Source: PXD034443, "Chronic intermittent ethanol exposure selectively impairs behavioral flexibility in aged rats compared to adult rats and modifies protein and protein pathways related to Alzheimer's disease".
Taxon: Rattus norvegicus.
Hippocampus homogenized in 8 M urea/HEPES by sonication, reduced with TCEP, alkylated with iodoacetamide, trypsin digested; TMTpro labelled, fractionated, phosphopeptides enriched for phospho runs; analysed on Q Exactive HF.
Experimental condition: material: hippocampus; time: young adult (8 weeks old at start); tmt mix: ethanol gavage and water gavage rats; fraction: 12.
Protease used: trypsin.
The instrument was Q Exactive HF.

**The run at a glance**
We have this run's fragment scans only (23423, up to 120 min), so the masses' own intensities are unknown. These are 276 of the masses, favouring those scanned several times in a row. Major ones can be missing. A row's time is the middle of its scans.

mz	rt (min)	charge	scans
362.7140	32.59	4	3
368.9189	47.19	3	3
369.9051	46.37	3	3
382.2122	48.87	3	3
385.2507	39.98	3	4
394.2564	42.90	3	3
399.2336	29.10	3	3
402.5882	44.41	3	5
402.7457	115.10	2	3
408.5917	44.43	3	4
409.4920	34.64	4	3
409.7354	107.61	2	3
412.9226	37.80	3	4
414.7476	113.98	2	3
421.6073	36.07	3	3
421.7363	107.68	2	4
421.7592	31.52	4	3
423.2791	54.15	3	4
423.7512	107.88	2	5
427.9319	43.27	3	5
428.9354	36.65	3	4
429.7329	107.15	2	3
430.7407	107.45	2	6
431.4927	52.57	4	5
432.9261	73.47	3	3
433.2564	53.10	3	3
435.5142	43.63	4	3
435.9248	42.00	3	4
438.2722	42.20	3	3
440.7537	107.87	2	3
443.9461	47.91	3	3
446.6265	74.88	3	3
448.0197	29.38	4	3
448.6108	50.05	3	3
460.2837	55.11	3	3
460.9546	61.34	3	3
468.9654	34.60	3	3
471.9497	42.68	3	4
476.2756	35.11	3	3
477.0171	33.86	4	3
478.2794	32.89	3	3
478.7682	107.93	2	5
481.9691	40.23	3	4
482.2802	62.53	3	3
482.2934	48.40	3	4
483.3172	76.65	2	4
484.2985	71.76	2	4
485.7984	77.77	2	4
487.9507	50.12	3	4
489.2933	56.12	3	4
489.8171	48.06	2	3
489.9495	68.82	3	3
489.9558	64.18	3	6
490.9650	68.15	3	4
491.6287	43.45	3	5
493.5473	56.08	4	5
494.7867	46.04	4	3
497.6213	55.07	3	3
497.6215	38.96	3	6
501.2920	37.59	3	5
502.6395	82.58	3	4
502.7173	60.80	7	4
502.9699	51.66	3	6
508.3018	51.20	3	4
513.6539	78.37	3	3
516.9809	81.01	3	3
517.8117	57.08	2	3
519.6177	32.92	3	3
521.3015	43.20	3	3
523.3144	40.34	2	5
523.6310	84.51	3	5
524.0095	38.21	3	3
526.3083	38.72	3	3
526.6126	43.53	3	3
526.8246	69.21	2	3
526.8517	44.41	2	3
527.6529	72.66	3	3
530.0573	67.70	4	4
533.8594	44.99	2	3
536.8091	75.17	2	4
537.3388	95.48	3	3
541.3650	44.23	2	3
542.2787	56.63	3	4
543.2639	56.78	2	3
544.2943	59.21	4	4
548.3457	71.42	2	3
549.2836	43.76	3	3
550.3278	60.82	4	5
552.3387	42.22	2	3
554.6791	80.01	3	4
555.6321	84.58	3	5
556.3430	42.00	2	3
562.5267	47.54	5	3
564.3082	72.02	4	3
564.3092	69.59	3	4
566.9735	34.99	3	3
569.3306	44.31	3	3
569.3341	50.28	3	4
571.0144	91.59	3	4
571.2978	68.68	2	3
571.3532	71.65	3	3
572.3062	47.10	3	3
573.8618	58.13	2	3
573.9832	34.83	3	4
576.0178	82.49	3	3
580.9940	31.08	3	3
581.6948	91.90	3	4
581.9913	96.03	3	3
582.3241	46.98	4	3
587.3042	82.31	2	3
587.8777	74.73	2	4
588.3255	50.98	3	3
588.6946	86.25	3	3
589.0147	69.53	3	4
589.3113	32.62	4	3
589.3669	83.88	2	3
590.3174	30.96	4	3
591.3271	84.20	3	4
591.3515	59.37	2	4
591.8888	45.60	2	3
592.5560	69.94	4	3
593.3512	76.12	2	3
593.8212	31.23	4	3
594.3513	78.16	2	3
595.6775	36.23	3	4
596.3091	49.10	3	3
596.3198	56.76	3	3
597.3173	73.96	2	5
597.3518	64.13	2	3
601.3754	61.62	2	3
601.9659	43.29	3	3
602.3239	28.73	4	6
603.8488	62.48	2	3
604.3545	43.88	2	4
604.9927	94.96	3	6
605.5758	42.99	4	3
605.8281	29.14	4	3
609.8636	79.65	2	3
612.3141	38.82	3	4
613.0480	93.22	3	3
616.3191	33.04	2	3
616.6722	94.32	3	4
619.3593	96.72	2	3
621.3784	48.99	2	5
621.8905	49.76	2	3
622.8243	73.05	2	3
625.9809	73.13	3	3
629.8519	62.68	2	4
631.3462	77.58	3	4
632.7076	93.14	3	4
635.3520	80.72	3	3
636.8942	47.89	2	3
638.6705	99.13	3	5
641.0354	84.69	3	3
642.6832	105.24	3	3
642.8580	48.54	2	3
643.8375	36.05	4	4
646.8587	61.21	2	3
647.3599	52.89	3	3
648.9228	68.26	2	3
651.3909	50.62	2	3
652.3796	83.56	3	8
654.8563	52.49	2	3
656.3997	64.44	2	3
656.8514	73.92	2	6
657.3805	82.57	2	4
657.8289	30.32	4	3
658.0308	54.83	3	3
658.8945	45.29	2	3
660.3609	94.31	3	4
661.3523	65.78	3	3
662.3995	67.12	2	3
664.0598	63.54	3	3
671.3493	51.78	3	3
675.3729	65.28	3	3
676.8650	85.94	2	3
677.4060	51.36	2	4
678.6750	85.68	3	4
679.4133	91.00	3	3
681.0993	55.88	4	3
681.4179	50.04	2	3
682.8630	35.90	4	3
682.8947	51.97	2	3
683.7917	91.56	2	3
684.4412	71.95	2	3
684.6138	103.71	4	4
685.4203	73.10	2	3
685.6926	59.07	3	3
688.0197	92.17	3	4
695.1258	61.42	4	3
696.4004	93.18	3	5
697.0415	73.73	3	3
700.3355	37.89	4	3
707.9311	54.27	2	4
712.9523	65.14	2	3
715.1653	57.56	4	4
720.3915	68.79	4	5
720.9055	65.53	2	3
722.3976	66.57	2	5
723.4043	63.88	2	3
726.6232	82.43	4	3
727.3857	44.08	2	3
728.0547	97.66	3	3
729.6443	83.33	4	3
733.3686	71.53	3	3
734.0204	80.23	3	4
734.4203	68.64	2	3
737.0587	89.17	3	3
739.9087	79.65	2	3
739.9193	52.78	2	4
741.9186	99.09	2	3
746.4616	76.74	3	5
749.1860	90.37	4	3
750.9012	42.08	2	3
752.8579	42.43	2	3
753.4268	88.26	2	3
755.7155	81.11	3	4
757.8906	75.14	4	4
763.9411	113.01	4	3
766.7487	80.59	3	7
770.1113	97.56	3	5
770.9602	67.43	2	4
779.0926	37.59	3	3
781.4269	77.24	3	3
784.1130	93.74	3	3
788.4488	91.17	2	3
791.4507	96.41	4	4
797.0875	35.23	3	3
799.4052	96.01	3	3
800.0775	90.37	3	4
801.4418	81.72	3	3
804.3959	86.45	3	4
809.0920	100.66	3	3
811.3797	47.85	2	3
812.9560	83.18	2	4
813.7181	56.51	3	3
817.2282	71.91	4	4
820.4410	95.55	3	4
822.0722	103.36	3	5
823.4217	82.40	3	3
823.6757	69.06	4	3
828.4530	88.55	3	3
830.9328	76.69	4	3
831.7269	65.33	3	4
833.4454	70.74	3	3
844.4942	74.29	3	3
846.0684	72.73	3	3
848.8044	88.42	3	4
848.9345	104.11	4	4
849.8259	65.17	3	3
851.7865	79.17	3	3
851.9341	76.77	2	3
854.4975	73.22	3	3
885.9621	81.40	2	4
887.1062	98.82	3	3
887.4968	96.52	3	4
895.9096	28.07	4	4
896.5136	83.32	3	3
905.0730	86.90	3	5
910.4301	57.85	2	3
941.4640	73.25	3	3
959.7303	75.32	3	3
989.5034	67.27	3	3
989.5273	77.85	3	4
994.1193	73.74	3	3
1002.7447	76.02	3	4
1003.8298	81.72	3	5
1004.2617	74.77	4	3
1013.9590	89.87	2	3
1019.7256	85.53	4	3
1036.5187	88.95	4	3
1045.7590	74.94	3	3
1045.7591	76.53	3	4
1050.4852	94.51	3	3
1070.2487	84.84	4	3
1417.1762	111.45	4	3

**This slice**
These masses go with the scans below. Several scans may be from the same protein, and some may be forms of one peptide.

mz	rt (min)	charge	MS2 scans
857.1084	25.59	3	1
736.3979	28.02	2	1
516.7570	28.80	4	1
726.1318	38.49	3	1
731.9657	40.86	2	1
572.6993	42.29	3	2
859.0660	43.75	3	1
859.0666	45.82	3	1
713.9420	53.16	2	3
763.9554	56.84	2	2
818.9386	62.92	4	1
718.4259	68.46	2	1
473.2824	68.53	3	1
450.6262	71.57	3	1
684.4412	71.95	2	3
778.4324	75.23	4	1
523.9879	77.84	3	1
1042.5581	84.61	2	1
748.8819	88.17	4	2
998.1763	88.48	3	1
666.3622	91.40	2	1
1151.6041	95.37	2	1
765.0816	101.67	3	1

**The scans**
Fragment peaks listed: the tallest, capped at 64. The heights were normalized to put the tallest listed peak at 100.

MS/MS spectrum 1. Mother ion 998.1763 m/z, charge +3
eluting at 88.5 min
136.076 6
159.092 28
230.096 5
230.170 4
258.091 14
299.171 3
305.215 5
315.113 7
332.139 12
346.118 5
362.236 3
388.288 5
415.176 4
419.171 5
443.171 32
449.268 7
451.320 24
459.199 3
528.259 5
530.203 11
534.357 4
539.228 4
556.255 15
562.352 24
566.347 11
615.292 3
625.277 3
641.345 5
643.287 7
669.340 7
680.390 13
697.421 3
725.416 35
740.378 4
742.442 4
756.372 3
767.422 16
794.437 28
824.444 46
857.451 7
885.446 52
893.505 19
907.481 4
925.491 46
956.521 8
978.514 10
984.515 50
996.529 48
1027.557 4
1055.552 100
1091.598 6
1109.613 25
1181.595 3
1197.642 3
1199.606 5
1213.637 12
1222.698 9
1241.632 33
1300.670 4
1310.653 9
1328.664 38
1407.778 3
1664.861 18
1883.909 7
Top candidate: (tmtpro)-GSIYC(cam)VAWSPC(cam)GQLLATGSNDK(tmtpro) - 99%
Protein: WD repeat domain 47 (Wdr47, G3V9M3)
Marked peaks:
136.076,immonium Y
159.092,immonium W
230.096,internal PC(cam)-CO
258.091,internal PC(cam)
299.171,internal GQL
305.215,cleaved tag
315.113,internal PC(cam)G
346.118,internal C(cam)GQ
362.236,b1+
443.171,internal PC(cam)GQ
449.268,b2+
451.320,y1+
459.199,internal C(cam)GQL
534.357,a3+
556.255,internal PC(cam)GQL
562.352,b3+
566.347,y2+
669.340,internal PC(cam)GQLL
680.390,y3+
697.421,a4+
725.416,b4+
767.422,y4+
824.444,y5+
857.451,a5+
885.446,b5+
907.481,y6-H2O+
925.491,y6+
956.521,a6+
978.514,y7-H2O+
984.515,b6+
996.529,y7+
1027.557,a7+
1055.552,b7+
1091.598,y8-H2O+
1109.613,y8+
1213.637,a8+
1222.698,y9+
1241.632,b8+
1300.670,a9+
1310.653,b9-H2O+
1328.664,b9+
1407.778,y11+
1664.861,y13+
1883.909,b14+

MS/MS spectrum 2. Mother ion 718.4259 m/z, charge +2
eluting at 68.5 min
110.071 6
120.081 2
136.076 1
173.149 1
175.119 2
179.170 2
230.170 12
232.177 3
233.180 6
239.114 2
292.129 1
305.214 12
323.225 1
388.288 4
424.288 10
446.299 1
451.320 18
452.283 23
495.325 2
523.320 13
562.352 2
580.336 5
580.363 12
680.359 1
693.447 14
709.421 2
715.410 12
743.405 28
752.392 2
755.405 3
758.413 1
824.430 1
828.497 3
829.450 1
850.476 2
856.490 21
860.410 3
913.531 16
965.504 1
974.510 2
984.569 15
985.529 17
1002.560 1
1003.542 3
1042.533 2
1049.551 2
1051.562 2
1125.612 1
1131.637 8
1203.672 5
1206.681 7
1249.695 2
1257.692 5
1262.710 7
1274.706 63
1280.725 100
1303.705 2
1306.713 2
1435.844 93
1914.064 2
Top candidate: (tmtpro)-FAGYIEK(tmtpro) - 99%
Protein: Neurofilament medium polypeptide (Nefm, P12839)
Marked peaks:
120.081,immonium F
136.076,immonium Y
292.129,internal AGY
305.214,cleaved tag
424.288,a1+
451.320,y1+
452.283,b1+
495.325,a2+
523.320,b2+
562.352,y2-H2O+
580.336,b3+
580.363,y2+
693.447,y3+
709.421,prec-H2O++
715.410,a4+
743.405,b4+
828.497,a5+
856.490,b5+
913.531,y5+
984.569,y6+
985.529,b6+
1435.844,prec+

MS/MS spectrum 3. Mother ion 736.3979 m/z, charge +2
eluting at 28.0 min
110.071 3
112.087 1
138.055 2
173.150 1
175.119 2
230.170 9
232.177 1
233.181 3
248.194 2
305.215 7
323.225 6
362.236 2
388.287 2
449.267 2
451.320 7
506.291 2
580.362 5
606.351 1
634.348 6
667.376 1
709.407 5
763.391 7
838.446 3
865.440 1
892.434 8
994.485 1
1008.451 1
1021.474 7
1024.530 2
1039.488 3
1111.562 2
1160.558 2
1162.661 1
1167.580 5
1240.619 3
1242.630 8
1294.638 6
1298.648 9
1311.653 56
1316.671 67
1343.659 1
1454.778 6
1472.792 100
Top candidate: (tmtpro)-GSGQEEEK(tmtpro) - 90%
Protein: Neurofilament medium polypeptide (Nefm, P12839)
Marked peaks:
305.215,cleaved tag
362.236,b1+
449.267,b2+
451.320,y1+
506.291,b3+
580.362,y2+
606.351,a4+
634.348,b4+
709.407,y3+
763.391,b5+
838.446,y4+
892.434,b6+
1021.474,b7+

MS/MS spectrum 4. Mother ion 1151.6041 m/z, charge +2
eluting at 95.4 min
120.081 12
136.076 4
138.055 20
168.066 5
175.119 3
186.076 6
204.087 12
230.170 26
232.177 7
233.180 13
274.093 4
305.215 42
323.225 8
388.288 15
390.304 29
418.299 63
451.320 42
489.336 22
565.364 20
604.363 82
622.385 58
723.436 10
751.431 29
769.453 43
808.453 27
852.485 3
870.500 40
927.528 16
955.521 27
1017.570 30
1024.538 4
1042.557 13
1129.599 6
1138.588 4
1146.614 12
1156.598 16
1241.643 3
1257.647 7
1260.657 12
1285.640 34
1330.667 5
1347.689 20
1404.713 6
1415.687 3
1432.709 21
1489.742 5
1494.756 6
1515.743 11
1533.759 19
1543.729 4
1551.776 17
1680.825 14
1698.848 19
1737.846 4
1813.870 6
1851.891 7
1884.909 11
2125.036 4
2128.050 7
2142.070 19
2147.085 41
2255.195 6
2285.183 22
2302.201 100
Top candidate: (tmtpro)-IADFGFSNEFTFGNK(tmtpro) - 99%
Protein: Serine/threonine-protein kinase MARK2 (Mark2, O08679)
Marked peaks:
120.081,immonium F
305.215,cleaved tag
390.304,a1+
418.299,b1+
451.320,y1+
489.336,b2+
565.364,y2+
604.363,b3+
622.385,y3+
723.436,a4+
751.431,b4+
769.453,y4+
808.453,b5+
852.485,y5-H2O+
870.500,y5+
927.528,a6+
955.521,b6+
1017.570,y6+
1024.538,b7-H2O+
1042.557,b7+
1138.588,b8-H2O+
1146.614,y7+
1156.598,b8+
1257.647,a9+
1260.657,y8+
1285.640,b9+
1330.667,y9-NH3+
1347.689,y9+
1404.713,a10+
1415.687,b10-NH3+
1432.709,b10+
1494.756,y10+
1515.743,b11-H2O+
1533.759,b11+
1551.776,y11+
1680.825,b12+
1698.848,y12+
1737.846,b13+
1813.870,y13+
1851.891,b14+
1884.909,y14+
2302.201,prec+

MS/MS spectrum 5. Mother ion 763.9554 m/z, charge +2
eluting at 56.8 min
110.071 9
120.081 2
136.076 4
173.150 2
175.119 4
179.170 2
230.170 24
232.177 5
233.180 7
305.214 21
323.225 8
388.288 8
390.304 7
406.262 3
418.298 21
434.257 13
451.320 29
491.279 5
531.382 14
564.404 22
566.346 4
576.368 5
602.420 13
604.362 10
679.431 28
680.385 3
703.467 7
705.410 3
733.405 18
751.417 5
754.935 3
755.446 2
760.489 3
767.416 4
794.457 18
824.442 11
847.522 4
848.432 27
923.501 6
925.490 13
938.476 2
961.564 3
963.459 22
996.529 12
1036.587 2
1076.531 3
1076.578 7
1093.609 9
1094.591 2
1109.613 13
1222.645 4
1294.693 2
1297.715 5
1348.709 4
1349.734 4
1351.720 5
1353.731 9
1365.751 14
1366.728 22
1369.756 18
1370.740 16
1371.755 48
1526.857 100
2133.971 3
Relative to scan 1, the neutral mass is about 1465.61 Da lighter. Shared peaks include that scan's y1+, y2+, y3+, y4+, y5+, y6+, y7+ and y8+. Shifted by that mass: scan 1's b14+ to 418.298 (b1+ here).
Top candidate: (tmtpro)-LLATGSNDK(tmtpro) - 99%
Protein: WD repeat domain 47 (Wdr47, G3V9M3)
Marked peaks:
305.214,cleaved tag
390.304,a1+
418.298,b1+
451.320,y1+
531.382,b2+
566.346,y2+
602.420,b3+
680.385,y3+
703.467,b4+
755.446,prec-NH3++
760.489,b5+
767.416,y4+
824.442,y5+
847.522,b6+
925.490,y6+
961.564,b7+
996.529,y7+
1109.613,y8+

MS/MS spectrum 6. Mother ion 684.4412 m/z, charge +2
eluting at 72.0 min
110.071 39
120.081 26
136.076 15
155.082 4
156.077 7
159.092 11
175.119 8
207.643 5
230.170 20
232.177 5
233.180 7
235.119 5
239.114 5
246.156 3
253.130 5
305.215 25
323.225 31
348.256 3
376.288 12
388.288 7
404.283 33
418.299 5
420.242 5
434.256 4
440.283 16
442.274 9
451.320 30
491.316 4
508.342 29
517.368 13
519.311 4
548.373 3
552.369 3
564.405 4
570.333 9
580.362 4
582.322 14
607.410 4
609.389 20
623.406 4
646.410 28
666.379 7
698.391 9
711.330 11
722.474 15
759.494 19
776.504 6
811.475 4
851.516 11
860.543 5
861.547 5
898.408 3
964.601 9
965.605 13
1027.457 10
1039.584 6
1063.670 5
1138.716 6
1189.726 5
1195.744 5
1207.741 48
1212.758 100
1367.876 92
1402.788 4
Top candidate: (tmtpro)-VLELTGK(tmtpro) - 99%
Protein: ES1 protein homolog, mitochondrial (P56571)
Marked peaks:
305.215,cleaved tag
376.288,a1+
404.283,b1+
451.320,y1+
491.316,y2-NH3+
508.342,y2+
517.368,b2+
609.389,y3+
646.410,b3+
722.474,y4+
759.494,b4+
851.516,y5+
860.543,b5+
861.547,b5+ 13C
964.601,y6+
1367.876,prec+

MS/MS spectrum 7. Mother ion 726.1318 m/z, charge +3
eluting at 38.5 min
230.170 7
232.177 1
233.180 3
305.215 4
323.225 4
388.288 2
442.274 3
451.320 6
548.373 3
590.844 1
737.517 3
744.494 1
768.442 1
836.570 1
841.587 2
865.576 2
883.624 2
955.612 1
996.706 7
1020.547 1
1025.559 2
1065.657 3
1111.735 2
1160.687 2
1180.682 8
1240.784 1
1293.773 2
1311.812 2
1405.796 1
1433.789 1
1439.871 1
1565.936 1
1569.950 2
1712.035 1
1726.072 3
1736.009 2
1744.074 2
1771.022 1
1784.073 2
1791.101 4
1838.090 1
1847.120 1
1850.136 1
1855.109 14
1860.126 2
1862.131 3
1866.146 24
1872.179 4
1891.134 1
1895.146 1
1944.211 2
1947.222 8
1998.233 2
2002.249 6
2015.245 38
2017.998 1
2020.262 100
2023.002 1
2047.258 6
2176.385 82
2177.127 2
Top candidate: (tmtpro)-K(tmtpro)QAEDIK(tmtpro)K(tmtpro) - 90%
Protein: calcium/calmodulin-dependent protein kinase (Camk1d, A6JLY7)
Marked peaks:
305.215,cleaved tag
451.320,y1+
590.844,b5++
737.517,b1+
865.576,b2+
883.624,y2+
996.706,y3+
1065.657,b4+
1111.735,y4+
1180.682,b5+
1240.784,y5+
1293.773,b6+
1311.812,y6+
1439.871,y7+
1726.072,b7+
2176.385,prec+

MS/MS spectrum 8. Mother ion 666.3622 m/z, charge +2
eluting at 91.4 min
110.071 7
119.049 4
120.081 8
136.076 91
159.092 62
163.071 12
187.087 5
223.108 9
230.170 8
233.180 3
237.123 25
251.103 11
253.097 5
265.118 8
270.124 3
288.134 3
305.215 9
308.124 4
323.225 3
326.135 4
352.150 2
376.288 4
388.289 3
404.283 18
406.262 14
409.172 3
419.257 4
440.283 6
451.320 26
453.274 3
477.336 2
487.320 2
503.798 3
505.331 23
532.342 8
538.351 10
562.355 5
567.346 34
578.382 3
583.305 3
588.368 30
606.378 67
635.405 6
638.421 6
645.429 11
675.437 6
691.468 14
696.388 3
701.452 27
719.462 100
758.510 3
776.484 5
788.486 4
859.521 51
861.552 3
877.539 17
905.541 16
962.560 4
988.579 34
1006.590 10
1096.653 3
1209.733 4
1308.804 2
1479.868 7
Top candidate: (tmtpro)-TVTLWTYSG - 99%
Protein: WD repeat domain 47 (Wdr47, G3V9M3)
Marked peaks:
136.076,immonium Y
159.092,immonium W
163.071,y2+
223.108,internal YS-CO
237.123,internal TY-CO
251.103,internal YS
265.118,internal TY
270.124,internal WT-H2O
288.134,internal WT
305.215,cleaved tag
308.124,y3-H2O+
326.135,y3+
352.150,internal TYS
406.262,b1+
409.172,y4-H2O+
477.336,a2+
487.320,b2-H2O+
505.331,b2+
578.382,a3+
588.368,b3-H2O+
606.378,b3+
691.468,a4+
701.452,b4-H2O+
719.462,b4+
905.541,b5+
988.579,b6-H2O+
1006.590,b6+

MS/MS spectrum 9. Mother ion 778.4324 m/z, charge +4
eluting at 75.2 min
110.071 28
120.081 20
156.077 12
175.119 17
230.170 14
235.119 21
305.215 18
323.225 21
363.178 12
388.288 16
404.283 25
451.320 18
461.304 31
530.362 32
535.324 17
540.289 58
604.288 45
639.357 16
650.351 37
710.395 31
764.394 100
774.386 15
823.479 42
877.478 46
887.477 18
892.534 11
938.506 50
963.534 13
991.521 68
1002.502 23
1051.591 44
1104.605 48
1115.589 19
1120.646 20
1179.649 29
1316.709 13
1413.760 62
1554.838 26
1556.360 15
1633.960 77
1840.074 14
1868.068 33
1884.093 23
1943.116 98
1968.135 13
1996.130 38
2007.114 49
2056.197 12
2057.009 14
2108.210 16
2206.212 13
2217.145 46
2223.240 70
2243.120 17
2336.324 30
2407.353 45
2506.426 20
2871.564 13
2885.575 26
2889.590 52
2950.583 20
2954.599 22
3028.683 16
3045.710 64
Top candidate: (tmtpro)-VMDNLNLPK(tmtpro)PHQIDIAVPANM(ox)R - 99%
Protein: Persulfide dioxygenase ETHE1, mitochondrial (Ethe1, A6J903)
Marked peaks:
110.071,immonium H
175.119,y1+
305.215,cleaved tag
363.178,internal PHQ
404.283,b1+
535.324,b2+
540.289,y5-CH4SO+
604.288,y5+
639.357,y6-CH4SO+
650.351,b3+
710.395,y7-CH4SO+
764.394,b4+
774.386,y7+
823.479,y8-CH4SO+
877.478,b5+
887.477,y8+
892.534,internal PK(tmtpro)PHQ
938.506,y9-CH4SO+
991.521,b6+
1002.502,y9+
1051.591,y16-H2O++
1104.605,b7+
1115.589,y10+
1179.649,y11-CH4SO+
1316.709,y12-CH4SO+
1413.760,y13-CH4SO+
1633.960,b9+
1840.074,a11+
1868.068,b11+
1943.116,y15-CH4SO+
1968.135,a12+
1996.130,b12+
2007.114,y15+
2056.197,y16-CH4SO+

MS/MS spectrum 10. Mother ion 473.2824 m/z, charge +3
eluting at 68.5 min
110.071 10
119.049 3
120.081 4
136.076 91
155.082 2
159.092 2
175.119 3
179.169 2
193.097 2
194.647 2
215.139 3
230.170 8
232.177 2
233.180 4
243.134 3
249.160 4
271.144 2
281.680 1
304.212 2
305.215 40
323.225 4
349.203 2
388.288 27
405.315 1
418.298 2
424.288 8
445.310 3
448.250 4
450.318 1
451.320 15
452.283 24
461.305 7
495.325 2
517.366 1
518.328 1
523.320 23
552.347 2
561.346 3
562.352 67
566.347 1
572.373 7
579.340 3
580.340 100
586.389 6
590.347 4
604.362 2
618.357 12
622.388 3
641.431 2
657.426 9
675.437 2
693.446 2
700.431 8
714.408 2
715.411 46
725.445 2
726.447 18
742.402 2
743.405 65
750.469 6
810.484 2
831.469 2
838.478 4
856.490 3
Against scan 2, the neutral mass is about 18.01 Da lighter. Recurring here: scan 2's b1+, b2+, b3+, b4+, b5+ and y1+. Moved by the same mass: that scan's y2+ to 562.352, y3+ to 675.437.
Top candidate: (tmtpro)-FAGYIE(-h2o)K(tmtpro) - 90%
Protein: Neurofilament medium polypeptide (Nefm, P12839)
Marked peaks:
120.081,immonium F
136.076,immonium Y
281.680,y2++
305.215,cleaved tag
424.288,a1+
451.320,y1+
452.283,b1+
495.325,a2+
523.320,b2+
552.347,a3+
562.352,y2+
580.340,b3+
657.426,y3-H2O+
675.437,y3+
715.411,a4+
743.405,b4+
838.478,b5-H2O+
856.490,b5+

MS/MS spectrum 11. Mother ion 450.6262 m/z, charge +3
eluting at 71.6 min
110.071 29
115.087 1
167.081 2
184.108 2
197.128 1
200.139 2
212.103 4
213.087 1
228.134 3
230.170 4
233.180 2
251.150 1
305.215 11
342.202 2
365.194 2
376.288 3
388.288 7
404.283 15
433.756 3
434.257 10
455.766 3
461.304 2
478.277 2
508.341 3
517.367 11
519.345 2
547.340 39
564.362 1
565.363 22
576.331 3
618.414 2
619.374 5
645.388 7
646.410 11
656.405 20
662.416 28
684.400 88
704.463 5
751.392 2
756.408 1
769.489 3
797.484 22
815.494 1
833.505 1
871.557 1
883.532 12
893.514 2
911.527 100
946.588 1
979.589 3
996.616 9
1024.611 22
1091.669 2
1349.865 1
Top candidate: (tmtpro)-VLELT(-h2o)GK(tmtpro) - 40%
Protein: ES1 protein homolog, mitochondrial (P56571), if the peptide is right
Marked peaks:
305.215,cleaved tag
376.288,a1+
404.283,b1+
508.341,y2+
517.367,b2+
618.414,a3+
646.410,b3+
704.463,y4+
815.494,y5-H2O+
833.505,y5+
946.588,y6+
1349.865,prec+

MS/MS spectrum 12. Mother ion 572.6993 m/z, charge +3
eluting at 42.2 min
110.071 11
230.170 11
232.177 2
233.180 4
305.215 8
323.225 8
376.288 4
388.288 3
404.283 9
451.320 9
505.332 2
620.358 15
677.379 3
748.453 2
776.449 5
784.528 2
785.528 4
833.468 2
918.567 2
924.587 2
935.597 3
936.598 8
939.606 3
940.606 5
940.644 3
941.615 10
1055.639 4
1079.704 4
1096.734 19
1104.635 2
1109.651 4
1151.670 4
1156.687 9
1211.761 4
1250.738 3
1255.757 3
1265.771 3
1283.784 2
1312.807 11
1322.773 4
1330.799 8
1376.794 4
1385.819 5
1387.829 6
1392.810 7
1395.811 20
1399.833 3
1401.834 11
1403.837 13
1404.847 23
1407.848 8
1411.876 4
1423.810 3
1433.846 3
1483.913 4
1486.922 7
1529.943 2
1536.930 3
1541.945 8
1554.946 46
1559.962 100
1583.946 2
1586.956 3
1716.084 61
Top candidate: (tmtpro)-VGSEGVK(tmtpro)K(tmtpro) - 90%
Protein: Solute carrier organic anion transporter family member (Slco6b1, A0A9K3Y8H0)
Marked peaks:
305.215,cleaved tag
376.288,a1+
404.283,b1+
451.320,y1+
677.379,b4+
833.468,b6+
1265.771,b7+
1312.807,y7+
1716.084,prec+

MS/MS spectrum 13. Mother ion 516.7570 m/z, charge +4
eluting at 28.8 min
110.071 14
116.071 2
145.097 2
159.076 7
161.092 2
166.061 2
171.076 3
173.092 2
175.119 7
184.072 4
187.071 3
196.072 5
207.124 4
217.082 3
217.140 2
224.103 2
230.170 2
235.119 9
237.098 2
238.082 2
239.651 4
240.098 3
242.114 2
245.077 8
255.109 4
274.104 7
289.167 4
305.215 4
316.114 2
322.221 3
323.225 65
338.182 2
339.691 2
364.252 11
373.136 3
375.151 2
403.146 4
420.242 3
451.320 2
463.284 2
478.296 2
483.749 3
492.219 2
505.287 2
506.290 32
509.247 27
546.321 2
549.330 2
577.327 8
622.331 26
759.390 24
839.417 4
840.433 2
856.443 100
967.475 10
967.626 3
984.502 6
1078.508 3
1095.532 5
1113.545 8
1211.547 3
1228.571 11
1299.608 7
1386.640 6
Top candidate: (tmtpro)-NSATSADEQPHIGNYR - 99%
Protein: Serine/threonine-protein kinase MARK2 (Mark2, O08679)
Marked peaks:
110.071,immonium H
145.097,internal AT-CO
159.076,internal SA
173.092,internal AT
175.119,y1+
187.071,internal AD
207.124,internal PH-CO
217.082,internal DE-CO
235.119,internal PH
245.077,internal DE
274.104,internal SAD
305.215,cleaved tag
316.114,internal ADE
338.182,y2+
373.136,internal DEQ
375.151,internal TSAD
403.146,internal SADE
478.296,a2+
492.219,y4-NH3+
506.290,b2+
509.247,y4+
549.330,a3+
577.327,b3+
622.331,y5+
759.390,y6+
839.417,y7-NH3+
856.443,y7+
967.475,y8-NH3+
984.502,y8+
1095.532,y9-H2O+
1113.545,y9+
1211.547,y10-NH3+
1228.571,y10+
1299.608,y11+
1386.640,y12+

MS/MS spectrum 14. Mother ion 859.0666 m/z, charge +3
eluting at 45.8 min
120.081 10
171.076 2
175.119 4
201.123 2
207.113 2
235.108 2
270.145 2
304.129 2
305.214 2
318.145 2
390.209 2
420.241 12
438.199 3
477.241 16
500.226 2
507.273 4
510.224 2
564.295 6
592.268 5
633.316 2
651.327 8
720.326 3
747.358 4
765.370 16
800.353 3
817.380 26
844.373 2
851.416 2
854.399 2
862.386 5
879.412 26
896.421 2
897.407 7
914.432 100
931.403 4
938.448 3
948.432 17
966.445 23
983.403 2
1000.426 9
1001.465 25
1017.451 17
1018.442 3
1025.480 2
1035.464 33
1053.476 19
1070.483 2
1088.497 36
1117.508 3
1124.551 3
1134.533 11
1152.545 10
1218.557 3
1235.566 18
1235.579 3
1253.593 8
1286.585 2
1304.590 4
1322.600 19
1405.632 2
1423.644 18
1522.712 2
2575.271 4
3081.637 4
Top candidate: (tmtpro)-N(deam)SGSNNSSVTSFSSPPQDSSQR - 99%
Protein: WD repeat domain 47 (Wdr47, G3V9M3)
Marked peaks:
120.081,immonium F
175.119,y1+
201.123,internal VT
207.113,internal SF-CO
235.108,internal SF
305.214,cleaved tag
390.209,y3+
420.241,b1+
438.199,internal PPQD
477.241,y4+
507.273,b2+
564.295,b3+
592.268,y5+
633.316,b4-H2O+
651.327,b4+
720.326,y6+
747.358,b5-H2O+
765.370,b5+
800.353,y7-NH3+
817.380,y7+
851.416,a6+
862.386,b6-NH3+
879.412,b6+
896.421,y8-H2O+
897.407,y8-NH3+
914.432,y8+
938.448,a7+
948.432,b7-H2O+
966.445,b7+
1001.465,y9+
1025.480,a8+
1035.464,b8-H2O+
1053.476,b8+
1070.483,y10-H2O+
1088.497,y10+
1124.551,a9+
1134.533,b9-H2O+
1152.545,b9+
1235.566,y11+
1235.579,b10-H2O+
1253.593,b10+
1304.590,y12-H2O+
1322.600,y12+
1405.632,y13-H2O+
1423.644,y13+
1522.712,y14+

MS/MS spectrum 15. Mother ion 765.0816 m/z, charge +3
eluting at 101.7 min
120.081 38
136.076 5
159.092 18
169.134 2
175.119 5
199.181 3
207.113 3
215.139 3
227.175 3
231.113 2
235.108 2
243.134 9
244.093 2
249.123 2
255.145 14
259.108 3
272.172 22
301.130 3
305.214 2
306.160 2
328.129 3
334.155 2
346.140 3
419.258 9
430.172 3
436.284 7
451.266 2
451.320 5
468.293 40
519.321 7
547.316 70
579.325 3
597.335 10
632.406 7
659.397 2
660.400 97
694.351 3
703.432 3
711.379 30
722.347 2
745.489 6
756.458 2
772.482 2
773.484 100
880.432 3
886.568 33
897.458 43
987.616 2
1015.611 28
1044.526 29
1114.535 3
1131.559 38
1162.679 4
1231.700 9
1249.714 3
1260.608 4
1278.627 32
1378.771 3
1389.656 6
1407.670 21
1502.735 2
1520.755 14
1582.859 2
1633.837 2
Top candidate: (tmtpro)-NQLLLEFSFWNEPVPR - 99%
Protein: Glioblastoma amplified sequence (Nipsnap2, Q5RK08)
Marked peaks:
120.081,immonium F
159.092,immonium W
175.119,y1+
199.181,internal LL-CO
207.113,internal FS-CO
215.139,internal LE-CO
227.175,internal LL
235.108,internal FS
243.134,internal LE
244.093,internal NE
255.145,y2-NH3+
272.172,y2+
301.130,internal WN
305.214,cleaved tag
306.160,internal FW-CO
334.155,internal FW
419.258,b1+
430.172,internal WNE
451.266,y4-NH3+
468.293,y4+
519.321,a2+
547.316,b2+
579.325,y5-H2O+
597.335,y5+
632.406,a3+
660.400,b3+
694.351,y6-NH3+
711.379,y6+
745.489,a4+
756.458,b4-NH3+
773.484,b4+
880.432,y7-NH3+
886.568,b5+
897.458,y7+
987.616,a6+
1015.611,b6+
1044.526,y8+
1114.535,y9-NH3+
1131.559,y9+
1162.679,b7+
1231.700,b8-H2O+
1249.714,b8+
1260.608,y10-H2O+
1278.627,y10+
1378.771,b9-H2O+
1389.656,y11-H2O+
1407.670,y11+
1502.735,y12-H2O+
1520.755,y12+
1582.859,b10+
1633.837,y13+

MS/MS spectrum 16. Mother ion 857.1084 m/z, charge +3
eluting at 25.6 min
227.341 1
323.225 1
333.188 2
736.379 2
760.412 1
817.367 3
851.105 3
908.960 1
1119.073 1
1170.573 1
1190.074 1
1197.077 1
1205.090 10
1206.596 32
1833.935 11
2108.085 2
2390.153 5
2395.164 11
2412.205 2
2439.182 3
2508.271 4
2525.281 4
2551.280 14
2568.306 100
Top candidate: (tmtpro)-TQSN(deam)NAENK(tmtpro)RPEEETGR - 85%
Protein: Serine/threonine-protein kinase MARK2 (Mark2, O08679)
Marked peaks:
333.188,y3+
736.379,b4+
760.412,y10++
817.367,y7+
851.105,prec-H2O+++
908.960,y13-NH3++
1119.073,b14++
1833.935,y13+
2108.085,b13+

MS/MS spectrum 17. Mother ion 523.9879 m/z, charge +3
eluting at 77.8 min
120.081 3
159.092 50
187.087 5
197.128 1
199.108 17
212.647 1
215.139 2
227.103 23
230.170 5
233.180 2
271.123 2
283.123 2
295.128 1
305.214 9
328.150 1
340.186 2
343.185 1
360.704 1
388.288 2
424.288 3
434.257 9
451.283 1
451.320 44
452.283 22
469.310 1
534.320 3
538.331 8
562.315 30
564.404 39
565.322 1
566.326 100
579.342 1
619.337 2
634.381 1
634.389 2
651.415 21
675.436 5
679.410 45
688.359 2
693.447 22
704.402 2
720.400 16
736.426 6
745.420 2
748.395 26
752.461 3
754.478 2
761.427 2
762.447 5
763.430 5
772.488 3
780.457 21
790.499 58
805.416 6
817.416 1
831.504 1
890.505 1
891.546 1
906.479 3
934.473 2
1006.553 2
Top candidate: (tmtpro)-FNITPEIK(tmtpro) - 99%
Protein: Carnitine O-acetyltransferase (Crat, Q704S8)
Marked peaks:
120.081,immonium F
197.128,internal IT-H2O
199.108,internal TP
215.139,internal IT
227.103,internal PE
305.214,cleaved tag
328.150,internal TPE
340.186,internal PEI
424.288,a1+
451.320,y1+
452.283,b1+
538.331,a2+
564.404,y2+
566.326,b2+
651.415,a3+
675.436,y3-H2O+
679.410,b3+
693.447,y3+
752.461,a4+
762.447,b4-H2O+
763.430,b4-NH3+
772.488,y4-H2O+
780.457,b4+
790.499,y4+
891.546,y5+
1006.553,b6+

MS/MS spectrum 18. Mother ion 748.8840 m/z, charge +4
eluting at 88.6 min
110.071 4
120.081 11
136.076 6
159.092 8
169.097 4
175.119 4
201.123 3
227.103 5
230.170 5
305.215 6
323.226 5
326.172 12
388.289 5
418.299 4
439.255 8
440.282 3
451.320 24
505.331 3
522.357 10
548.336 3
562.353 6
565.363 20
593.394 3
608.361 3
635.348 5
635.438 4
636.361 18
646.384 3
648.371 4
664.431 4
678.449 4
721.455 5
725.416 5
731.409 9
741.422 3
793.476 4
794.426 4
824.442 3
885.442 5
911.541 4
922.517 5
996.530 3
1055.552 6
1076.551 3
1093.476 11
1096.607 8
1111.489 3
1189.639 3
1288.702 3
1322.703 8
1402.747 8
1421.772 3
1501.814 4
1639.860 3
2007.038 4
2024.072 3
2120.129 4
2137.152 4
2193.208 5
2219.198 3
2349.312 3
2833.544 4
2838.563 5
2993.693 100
The same neutral mass as scan 1, at another charge and at about the same time. Recurring here: that scan's b3+, b4+, b5+, b7+, y1+, y5+ and y7+.
Top candidate: (tmtpro)-GSIYC(cam)VAWSPC(cam)GQLLATGSNDK(tmtpro) - 85%; alternatively (tmtpro)-GSIYC(cam)VAWSPC(cam)GQLLATGSDNK(tmtpro) - 5%
Protein: WD repeat domain 47 (Wdr47, G3V9M3)
Marked peaks, taking the likeliest candidate:
136.076,immonium Y
159.092,immonium W
305.215,cleaved tag
451.320,y1+
548.336,y2-H2O+
562.353,b3+
725.416,b4+
824.442,y5+
885.442,b5+
996.530,y7+
1055.552,b7+

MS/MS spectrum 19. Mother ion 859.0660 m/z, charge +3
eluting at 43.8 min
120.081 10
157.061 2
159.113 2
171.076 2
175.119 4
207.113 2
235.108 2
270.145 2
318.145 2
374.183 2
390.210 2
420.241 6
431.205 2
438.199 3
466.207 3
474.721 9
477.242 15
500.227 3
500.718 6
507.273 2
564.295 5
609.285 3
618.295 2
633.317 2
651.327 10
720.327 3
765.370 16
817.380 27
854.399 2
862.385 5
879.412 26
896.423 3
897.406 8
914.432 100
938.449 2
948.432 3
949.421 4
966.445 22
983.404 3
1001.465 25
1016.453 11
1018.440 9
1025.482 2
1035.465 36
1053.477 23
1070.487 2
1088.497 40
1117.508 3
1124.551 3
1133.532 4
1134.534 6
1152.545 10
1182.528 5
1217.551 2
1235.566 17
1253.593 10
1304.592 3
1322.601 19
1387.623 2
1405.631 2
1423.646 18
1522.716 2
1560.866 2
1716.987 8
The same precursor as scan 14, but 2 min earlier. Recurring here: that scan's y7+, y8+, y9+, y10+, y11+, y12+, y13+ and y14+.
Top candidate: (tmtpro)-N(deam)SGSNNSSVTSFSSPPQDSSQR - 99%
Protein: WD repeat domain 47 (Wdr47, G3V9M3)
Marked peaks:
120.081,immonium F
175.119,y1+
207.113,internal SF-CO
235.108,internal SF
390.210,y3+
420.241,b1+
438.199,internal PPQD
477.242,y4+
507.273,b2+
564.295,b3+
609.285,y11-H2O++
633.317,b4-H2O+
651.327,b4+
720.327,y6+
765.370,b5+
817.380,y7+
862.385,b6-NH3+
879.412,b6+
896.423,y8-H2O+
897.406,y8-NH3+
914.432,y8+
938.449,a7+
948.432,b7-H2O+
949.421,b7-NH3+
966.445,b7+
1001.465,y9+
1025.482,a8+
1035.465,b8-H2O+
1053.477,b8+
1070.487,y10-H2O+
1088.497,y10+
1124.551,a9+
1134.534,b9-H2O+
1152.545,b9+
1217.551,y11-H2O+
1235.566,y11+
1253.593,b10+
1304.592,y12-H2O+
1322.601,y12+
1405.631,y13-H2O+
1423.646,y13+
1522.716,y14+

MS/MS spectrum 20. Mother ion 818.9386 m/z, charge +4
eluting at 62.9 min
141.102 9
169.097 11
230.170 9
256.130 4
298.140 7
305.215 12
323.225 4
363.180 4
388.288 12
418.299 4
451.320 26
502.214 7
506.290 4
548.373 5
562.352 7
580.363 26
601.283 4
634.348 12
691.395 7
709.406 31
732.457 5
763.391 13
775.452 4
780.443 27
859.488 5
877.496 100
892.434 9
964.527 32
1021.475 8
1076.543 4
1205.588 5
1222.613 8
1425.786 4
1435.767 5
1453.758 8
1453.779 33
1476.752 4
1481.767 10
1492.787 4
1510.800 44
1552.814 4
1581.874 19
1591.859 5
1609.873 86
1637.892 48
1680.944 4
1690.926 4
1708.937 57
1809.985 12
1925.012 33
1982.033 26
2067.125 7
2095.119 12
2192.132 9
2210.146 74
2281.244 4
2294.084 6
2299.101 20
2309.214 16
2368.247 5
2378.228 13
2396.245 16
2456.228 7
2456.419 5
Against scan 3, the neutral mass is about 1800.94 Da heavier. Shared peaks include scan 3's b3+, b4+, b5+, b6+, b7+, y1+, y2+ and y3+.
Top candidate: (tmtpro)-GSGQEEEK(tmtpro)GVVTN(deam)GLDVSPAEEK(tmtpro) - 95%
Protein: Neurofilament medium polypeptide (Nefm, P12839)
Marked peaks:
141.102,internal PA-CO
169.097,internal PA
256.130,internal SPA
298.140,internal PAE
305.215,cleaved tag
451.320,y1+
506.290,b3+
562.352,y2-H2O+
580.363,y2+
634.348,b4+
691.395,y3-H2O+
709.406,y3+
763.391,b5+
780.443,y4+
859.488,y5-H2O+
877.496,y5+
892.434,b6+
964.527,y6+
1021.475,b7+
1425.786,a8+
1435.767,b8-H2O+
1453.779,b8+
1492.787,b9-H2O+
1510.800,b9+
1581.874,a10+
1591.859,b10-H2O+
1609.873,b10+
1680.944,a11+
1690.926,b11-H2O+
1708.937,b11+
1809.985,b12+
1925.012,b13+
1982.033,b14+
2067.125,a15+
2095.119,b15+
2192.132,b16-H2O+
2210.146,b16+
2309.214,b17+
2368.247,a18+
2378.228,b18-H2O+
2396.245,b18+

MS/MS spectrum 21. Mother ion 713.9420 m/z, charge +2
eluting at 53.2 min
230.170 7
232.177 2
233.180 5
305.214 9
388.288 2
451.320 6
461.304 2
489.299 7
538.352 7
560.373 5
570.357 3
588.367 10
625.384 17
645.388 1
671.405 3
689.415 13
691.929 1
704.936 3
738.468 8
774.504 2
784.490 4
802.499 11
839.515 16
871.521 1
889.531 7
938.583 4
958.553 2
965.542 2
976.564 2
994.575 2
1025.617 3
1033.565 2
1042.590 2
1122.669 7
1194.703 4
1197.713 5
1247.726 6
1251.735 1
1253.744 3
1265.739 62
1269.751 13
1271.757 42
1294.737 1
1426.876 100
Top candidate: (tmtpro)-PSVTISSK(tmtpro) - 99%
Protein: Neurofilament medium polypeptide (Nefm, P12839)
Marked peaks:
305.214,cleaved tag
451.320,y1+
461.304,a2+
489.299,b2+
538.352,y2+
560.373,a3+
570.357,b3-H2O+
588.367,b3+
625.384,y3+
671.405,b4-H2O+
689.415,b4+
704.936,prec-H2O++
738.468,y4+
774.504,a5+
784.490,b5-H2O+
802.499,b5+
839.515,y5+
871.521,b6-H2O+
889.531,b6+
938.583,y6+
958.553,b7-H2O+
976.564,b7+
1025.617,y7+
1426.876,prec+

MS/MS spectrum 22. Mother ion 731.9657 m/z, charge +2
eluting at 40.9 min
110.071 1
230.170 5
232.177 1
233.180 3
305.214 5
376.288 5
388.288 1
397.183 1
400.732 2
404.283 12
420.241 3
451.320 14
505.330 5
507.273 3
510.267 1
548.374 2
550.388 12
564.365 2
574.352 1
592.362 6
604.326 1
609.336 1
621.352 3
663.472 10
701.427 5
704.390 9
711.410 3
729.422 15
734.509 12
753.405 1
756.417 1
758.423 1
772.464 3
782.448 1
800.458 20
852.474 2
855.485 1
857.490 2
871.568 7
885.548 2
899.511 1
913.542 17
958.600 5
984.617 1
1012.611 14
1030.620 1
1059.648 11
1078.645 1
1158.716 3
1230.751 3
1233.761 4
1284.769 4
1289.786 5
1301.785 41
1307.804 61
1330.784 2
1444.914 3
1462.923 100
Top candidate: (tmtpro)-VTSHAIVK(tmtpro) - 99%
Protein: Neurofilament medium polypeptide (Nefm, P12839)
Marked peaks:
110.071,immonium H
305.214,cleaved tag
376.288,a1+
397.183,internal TSHA
400.732,b5++
404.283,b1+
451.320,y1+
505.330,b2+
550.388,y2+
564.365,a3+
574.352,b3-H2O+
592.362,b3+
663.472,y3+
701.427,a4+
711.410,b4-H2O+
729.422,b4+
734.509,y4+
772.464,a5+
782.448,b5-H2O+
800.458,b5+
871.568,y5+
885.548,a6+
913.542,b6+
958.600,y6+
984.617,a7+
1012.611,b7+
1059.648,y7+
1462.923,prec+

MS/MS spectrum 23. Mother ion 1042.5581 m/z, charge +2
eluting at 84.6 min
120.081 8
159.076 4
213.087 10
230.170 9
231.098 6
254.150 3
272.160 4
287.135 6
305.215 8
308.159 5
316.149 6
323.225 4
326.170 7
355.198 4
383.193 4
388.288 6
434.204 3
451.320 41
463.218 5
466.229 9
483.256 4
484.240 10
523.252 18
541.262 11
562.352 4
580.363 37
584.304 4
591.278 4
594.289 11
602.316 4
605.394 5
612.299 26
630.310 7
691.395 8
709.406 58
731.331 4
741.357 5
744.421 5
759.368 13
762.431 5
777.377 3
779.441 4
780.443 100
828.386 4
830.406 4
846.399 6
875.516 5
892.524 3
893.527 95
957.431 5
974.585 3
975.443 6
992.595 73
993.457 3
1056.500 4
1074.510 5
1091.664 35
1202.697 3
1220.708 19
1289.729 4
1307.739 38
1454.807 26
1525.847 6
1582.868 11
Top candidate: ETLGTGAFSEVVLAEEK(tmtpro) - 99%
Protein: calcium/calmodulin-dependent protein kinase (Camk1d, A6JLY7)
Marked peaks:
120.081,immonium F
159.076,internal GT
213.087,b2-H2O+
231.098,b2+
254.150,internal TLG-H2O
272.160,internal TLG
287.135,internal GTGA
305.215,cleaved tag
316.149,internal SEV
326.170,b3-H2O+
383.193,b4-H2O+
451.320,y1+
463.218,internal FSEV
484.240,b5-H2O+
541.262,b6-H2O+
562.352,y2-H2O+
580.363,y2+
602.316,a7+
612.299,b7-H2O+
630.310,b7+
691.395,y3-H2O+
709.406,y3+
759.368,b8-H2O+
762.431,y4-H2O+
777.377,b8+
780.443,y4+
846.399,b9-H2O+
875.516,y5-H2O+
893.527,y5+
974.585,y6-H2O+
975.443,b10-H2O+
992.595,y6+
993.457,b10+
1074.510,b11-H2O+
1091.664,y7+
1202.697,y8-H2O+
1220.708,y8+
1289.729,y9-H2O+
1307.739,y9+
1454.807,y10+
1525.847,y11+
1582.868,y12+

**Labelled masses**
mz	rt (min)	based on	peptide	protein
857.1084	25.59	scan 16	(tmtpro)-TQSN(deam)NAENK(tmtpro)RPEEETGR	Mark2
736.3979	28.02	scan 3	(tmtpro)-GSGQEEEK(tmtpro)	Nefm
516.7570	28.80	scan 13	(tmtpro)-NSATSADEQPHIGNYR	Mark2
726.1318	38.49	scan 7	(tmtpro)-K(tmtpro)QAEDIK(tmtpro)K(tmtpro)	Camk1d
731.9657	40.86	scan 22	(tmtpro)-VTSHAIVK(tmtpro)	Nefm
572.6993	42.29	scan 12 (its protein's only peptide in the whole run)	(tmtpro)-VGSEGVK(tmtpro)K(tmtpro)	Slco6b1 (rests on one peptide)
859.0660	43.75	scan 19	(tmtpro)-N(deam)SGSNNSSVTSFSSPPQDSSQR	Wdr47
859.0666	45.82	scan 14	(tmtpro)-N(deam)SGSNNSSVTSFSSPPQDSSQR	Wdr47
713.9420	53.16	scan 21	(tmtpro)-PSVTISSK(tmtpro)	Nefm
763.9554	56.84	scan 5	(tmtpro)-LLATGSNDK(tmtpro)	Wdr47
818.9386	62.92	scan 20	(tmtpro)-GSGQEEEK(tmtpro)GVVTN(deam)GLDVSPAEEK(tmtpro)	Nefm
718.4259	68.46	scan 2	(tmtpro)-FAGYIEK(tmtpro)	Nefm
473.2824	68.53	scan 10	(tmtpro)-FAGYIE(-h2o)K(tmtpro)	Nefm
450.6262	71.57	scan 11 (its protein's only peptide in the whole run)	(tmtpro)-VLELT(-h2o)GK(tmtpro) (only a guess)	ES1 protein homolog, mitochondrial (P56571), if the peptide is right (rests on one peptide)
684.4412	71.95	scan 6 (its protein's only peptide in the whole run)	(tmtpro)-VLELTGK(tmtpro)	ES1 protein homolog, mitochondrial (P56571) (rests on one peptide)
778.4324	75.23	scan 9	(tmtpro)-VMDNLNLPK(tmtpro)PHQIDIAVPANM(ox)R	Ethe1
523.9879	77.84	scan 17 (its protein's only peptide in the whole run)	(tmtpro)-FNITPEIK(tmtpro)	Crat (rests on one peptide)
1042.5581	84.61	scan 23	ETLGTGAFSEVVLAEEK(tmtpro)	Camk1d
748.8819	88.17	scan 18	(tmtpro)-GSIYC(cam)VAWSPC(cam)GQLLATGSNDK(tmtpro)	Wdr47
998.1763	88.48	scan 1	(tmtpro)-GSIYC(cam)VAWSPC(cam)GQLLATGSNDK(tmtpro)	Wdr47
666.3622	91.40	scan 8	(tmtpro)-TVTLWTYSG	Wdr47
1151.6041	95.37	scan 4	(tmtpro)-IADFGFSNEFTFGNK(tmtpro)	Mark2
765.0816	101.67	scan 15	(tmtpro)-NQLLLEFSFWNEPVPR	Nipsnap2

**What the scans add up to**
- Scans 1, 5, 8, 14, 18 and 19: 4 peptides of WD repeat domain 47 (Wdr47, G3V9M3). These scans cover residues 518-539, 671-692 and 920-928 of its 928 residues.
- Scans 2, 3, 10, 20, 21 and 22: 5 peptides of Neurofilament medium polypeptide (Nefm, P12839). These scans cover residues 111-117, 428-435, 750-772 and 833-840 of its 846 residues.
- Scans 4, 13 and 16: 3 peptides of Serine/threonine-protein kinase MARK2 (Mark2, O08679). These scans cover residues 39-54, 191-205 and 426-442 of its 722 residues.
- Scans 7 and 23: 2 peptides of calcium/calmodulin-dependent protein kinase (Camk1d, A6JLY7). These scans cover residues 14-21 and 27-43 of its 385 residues.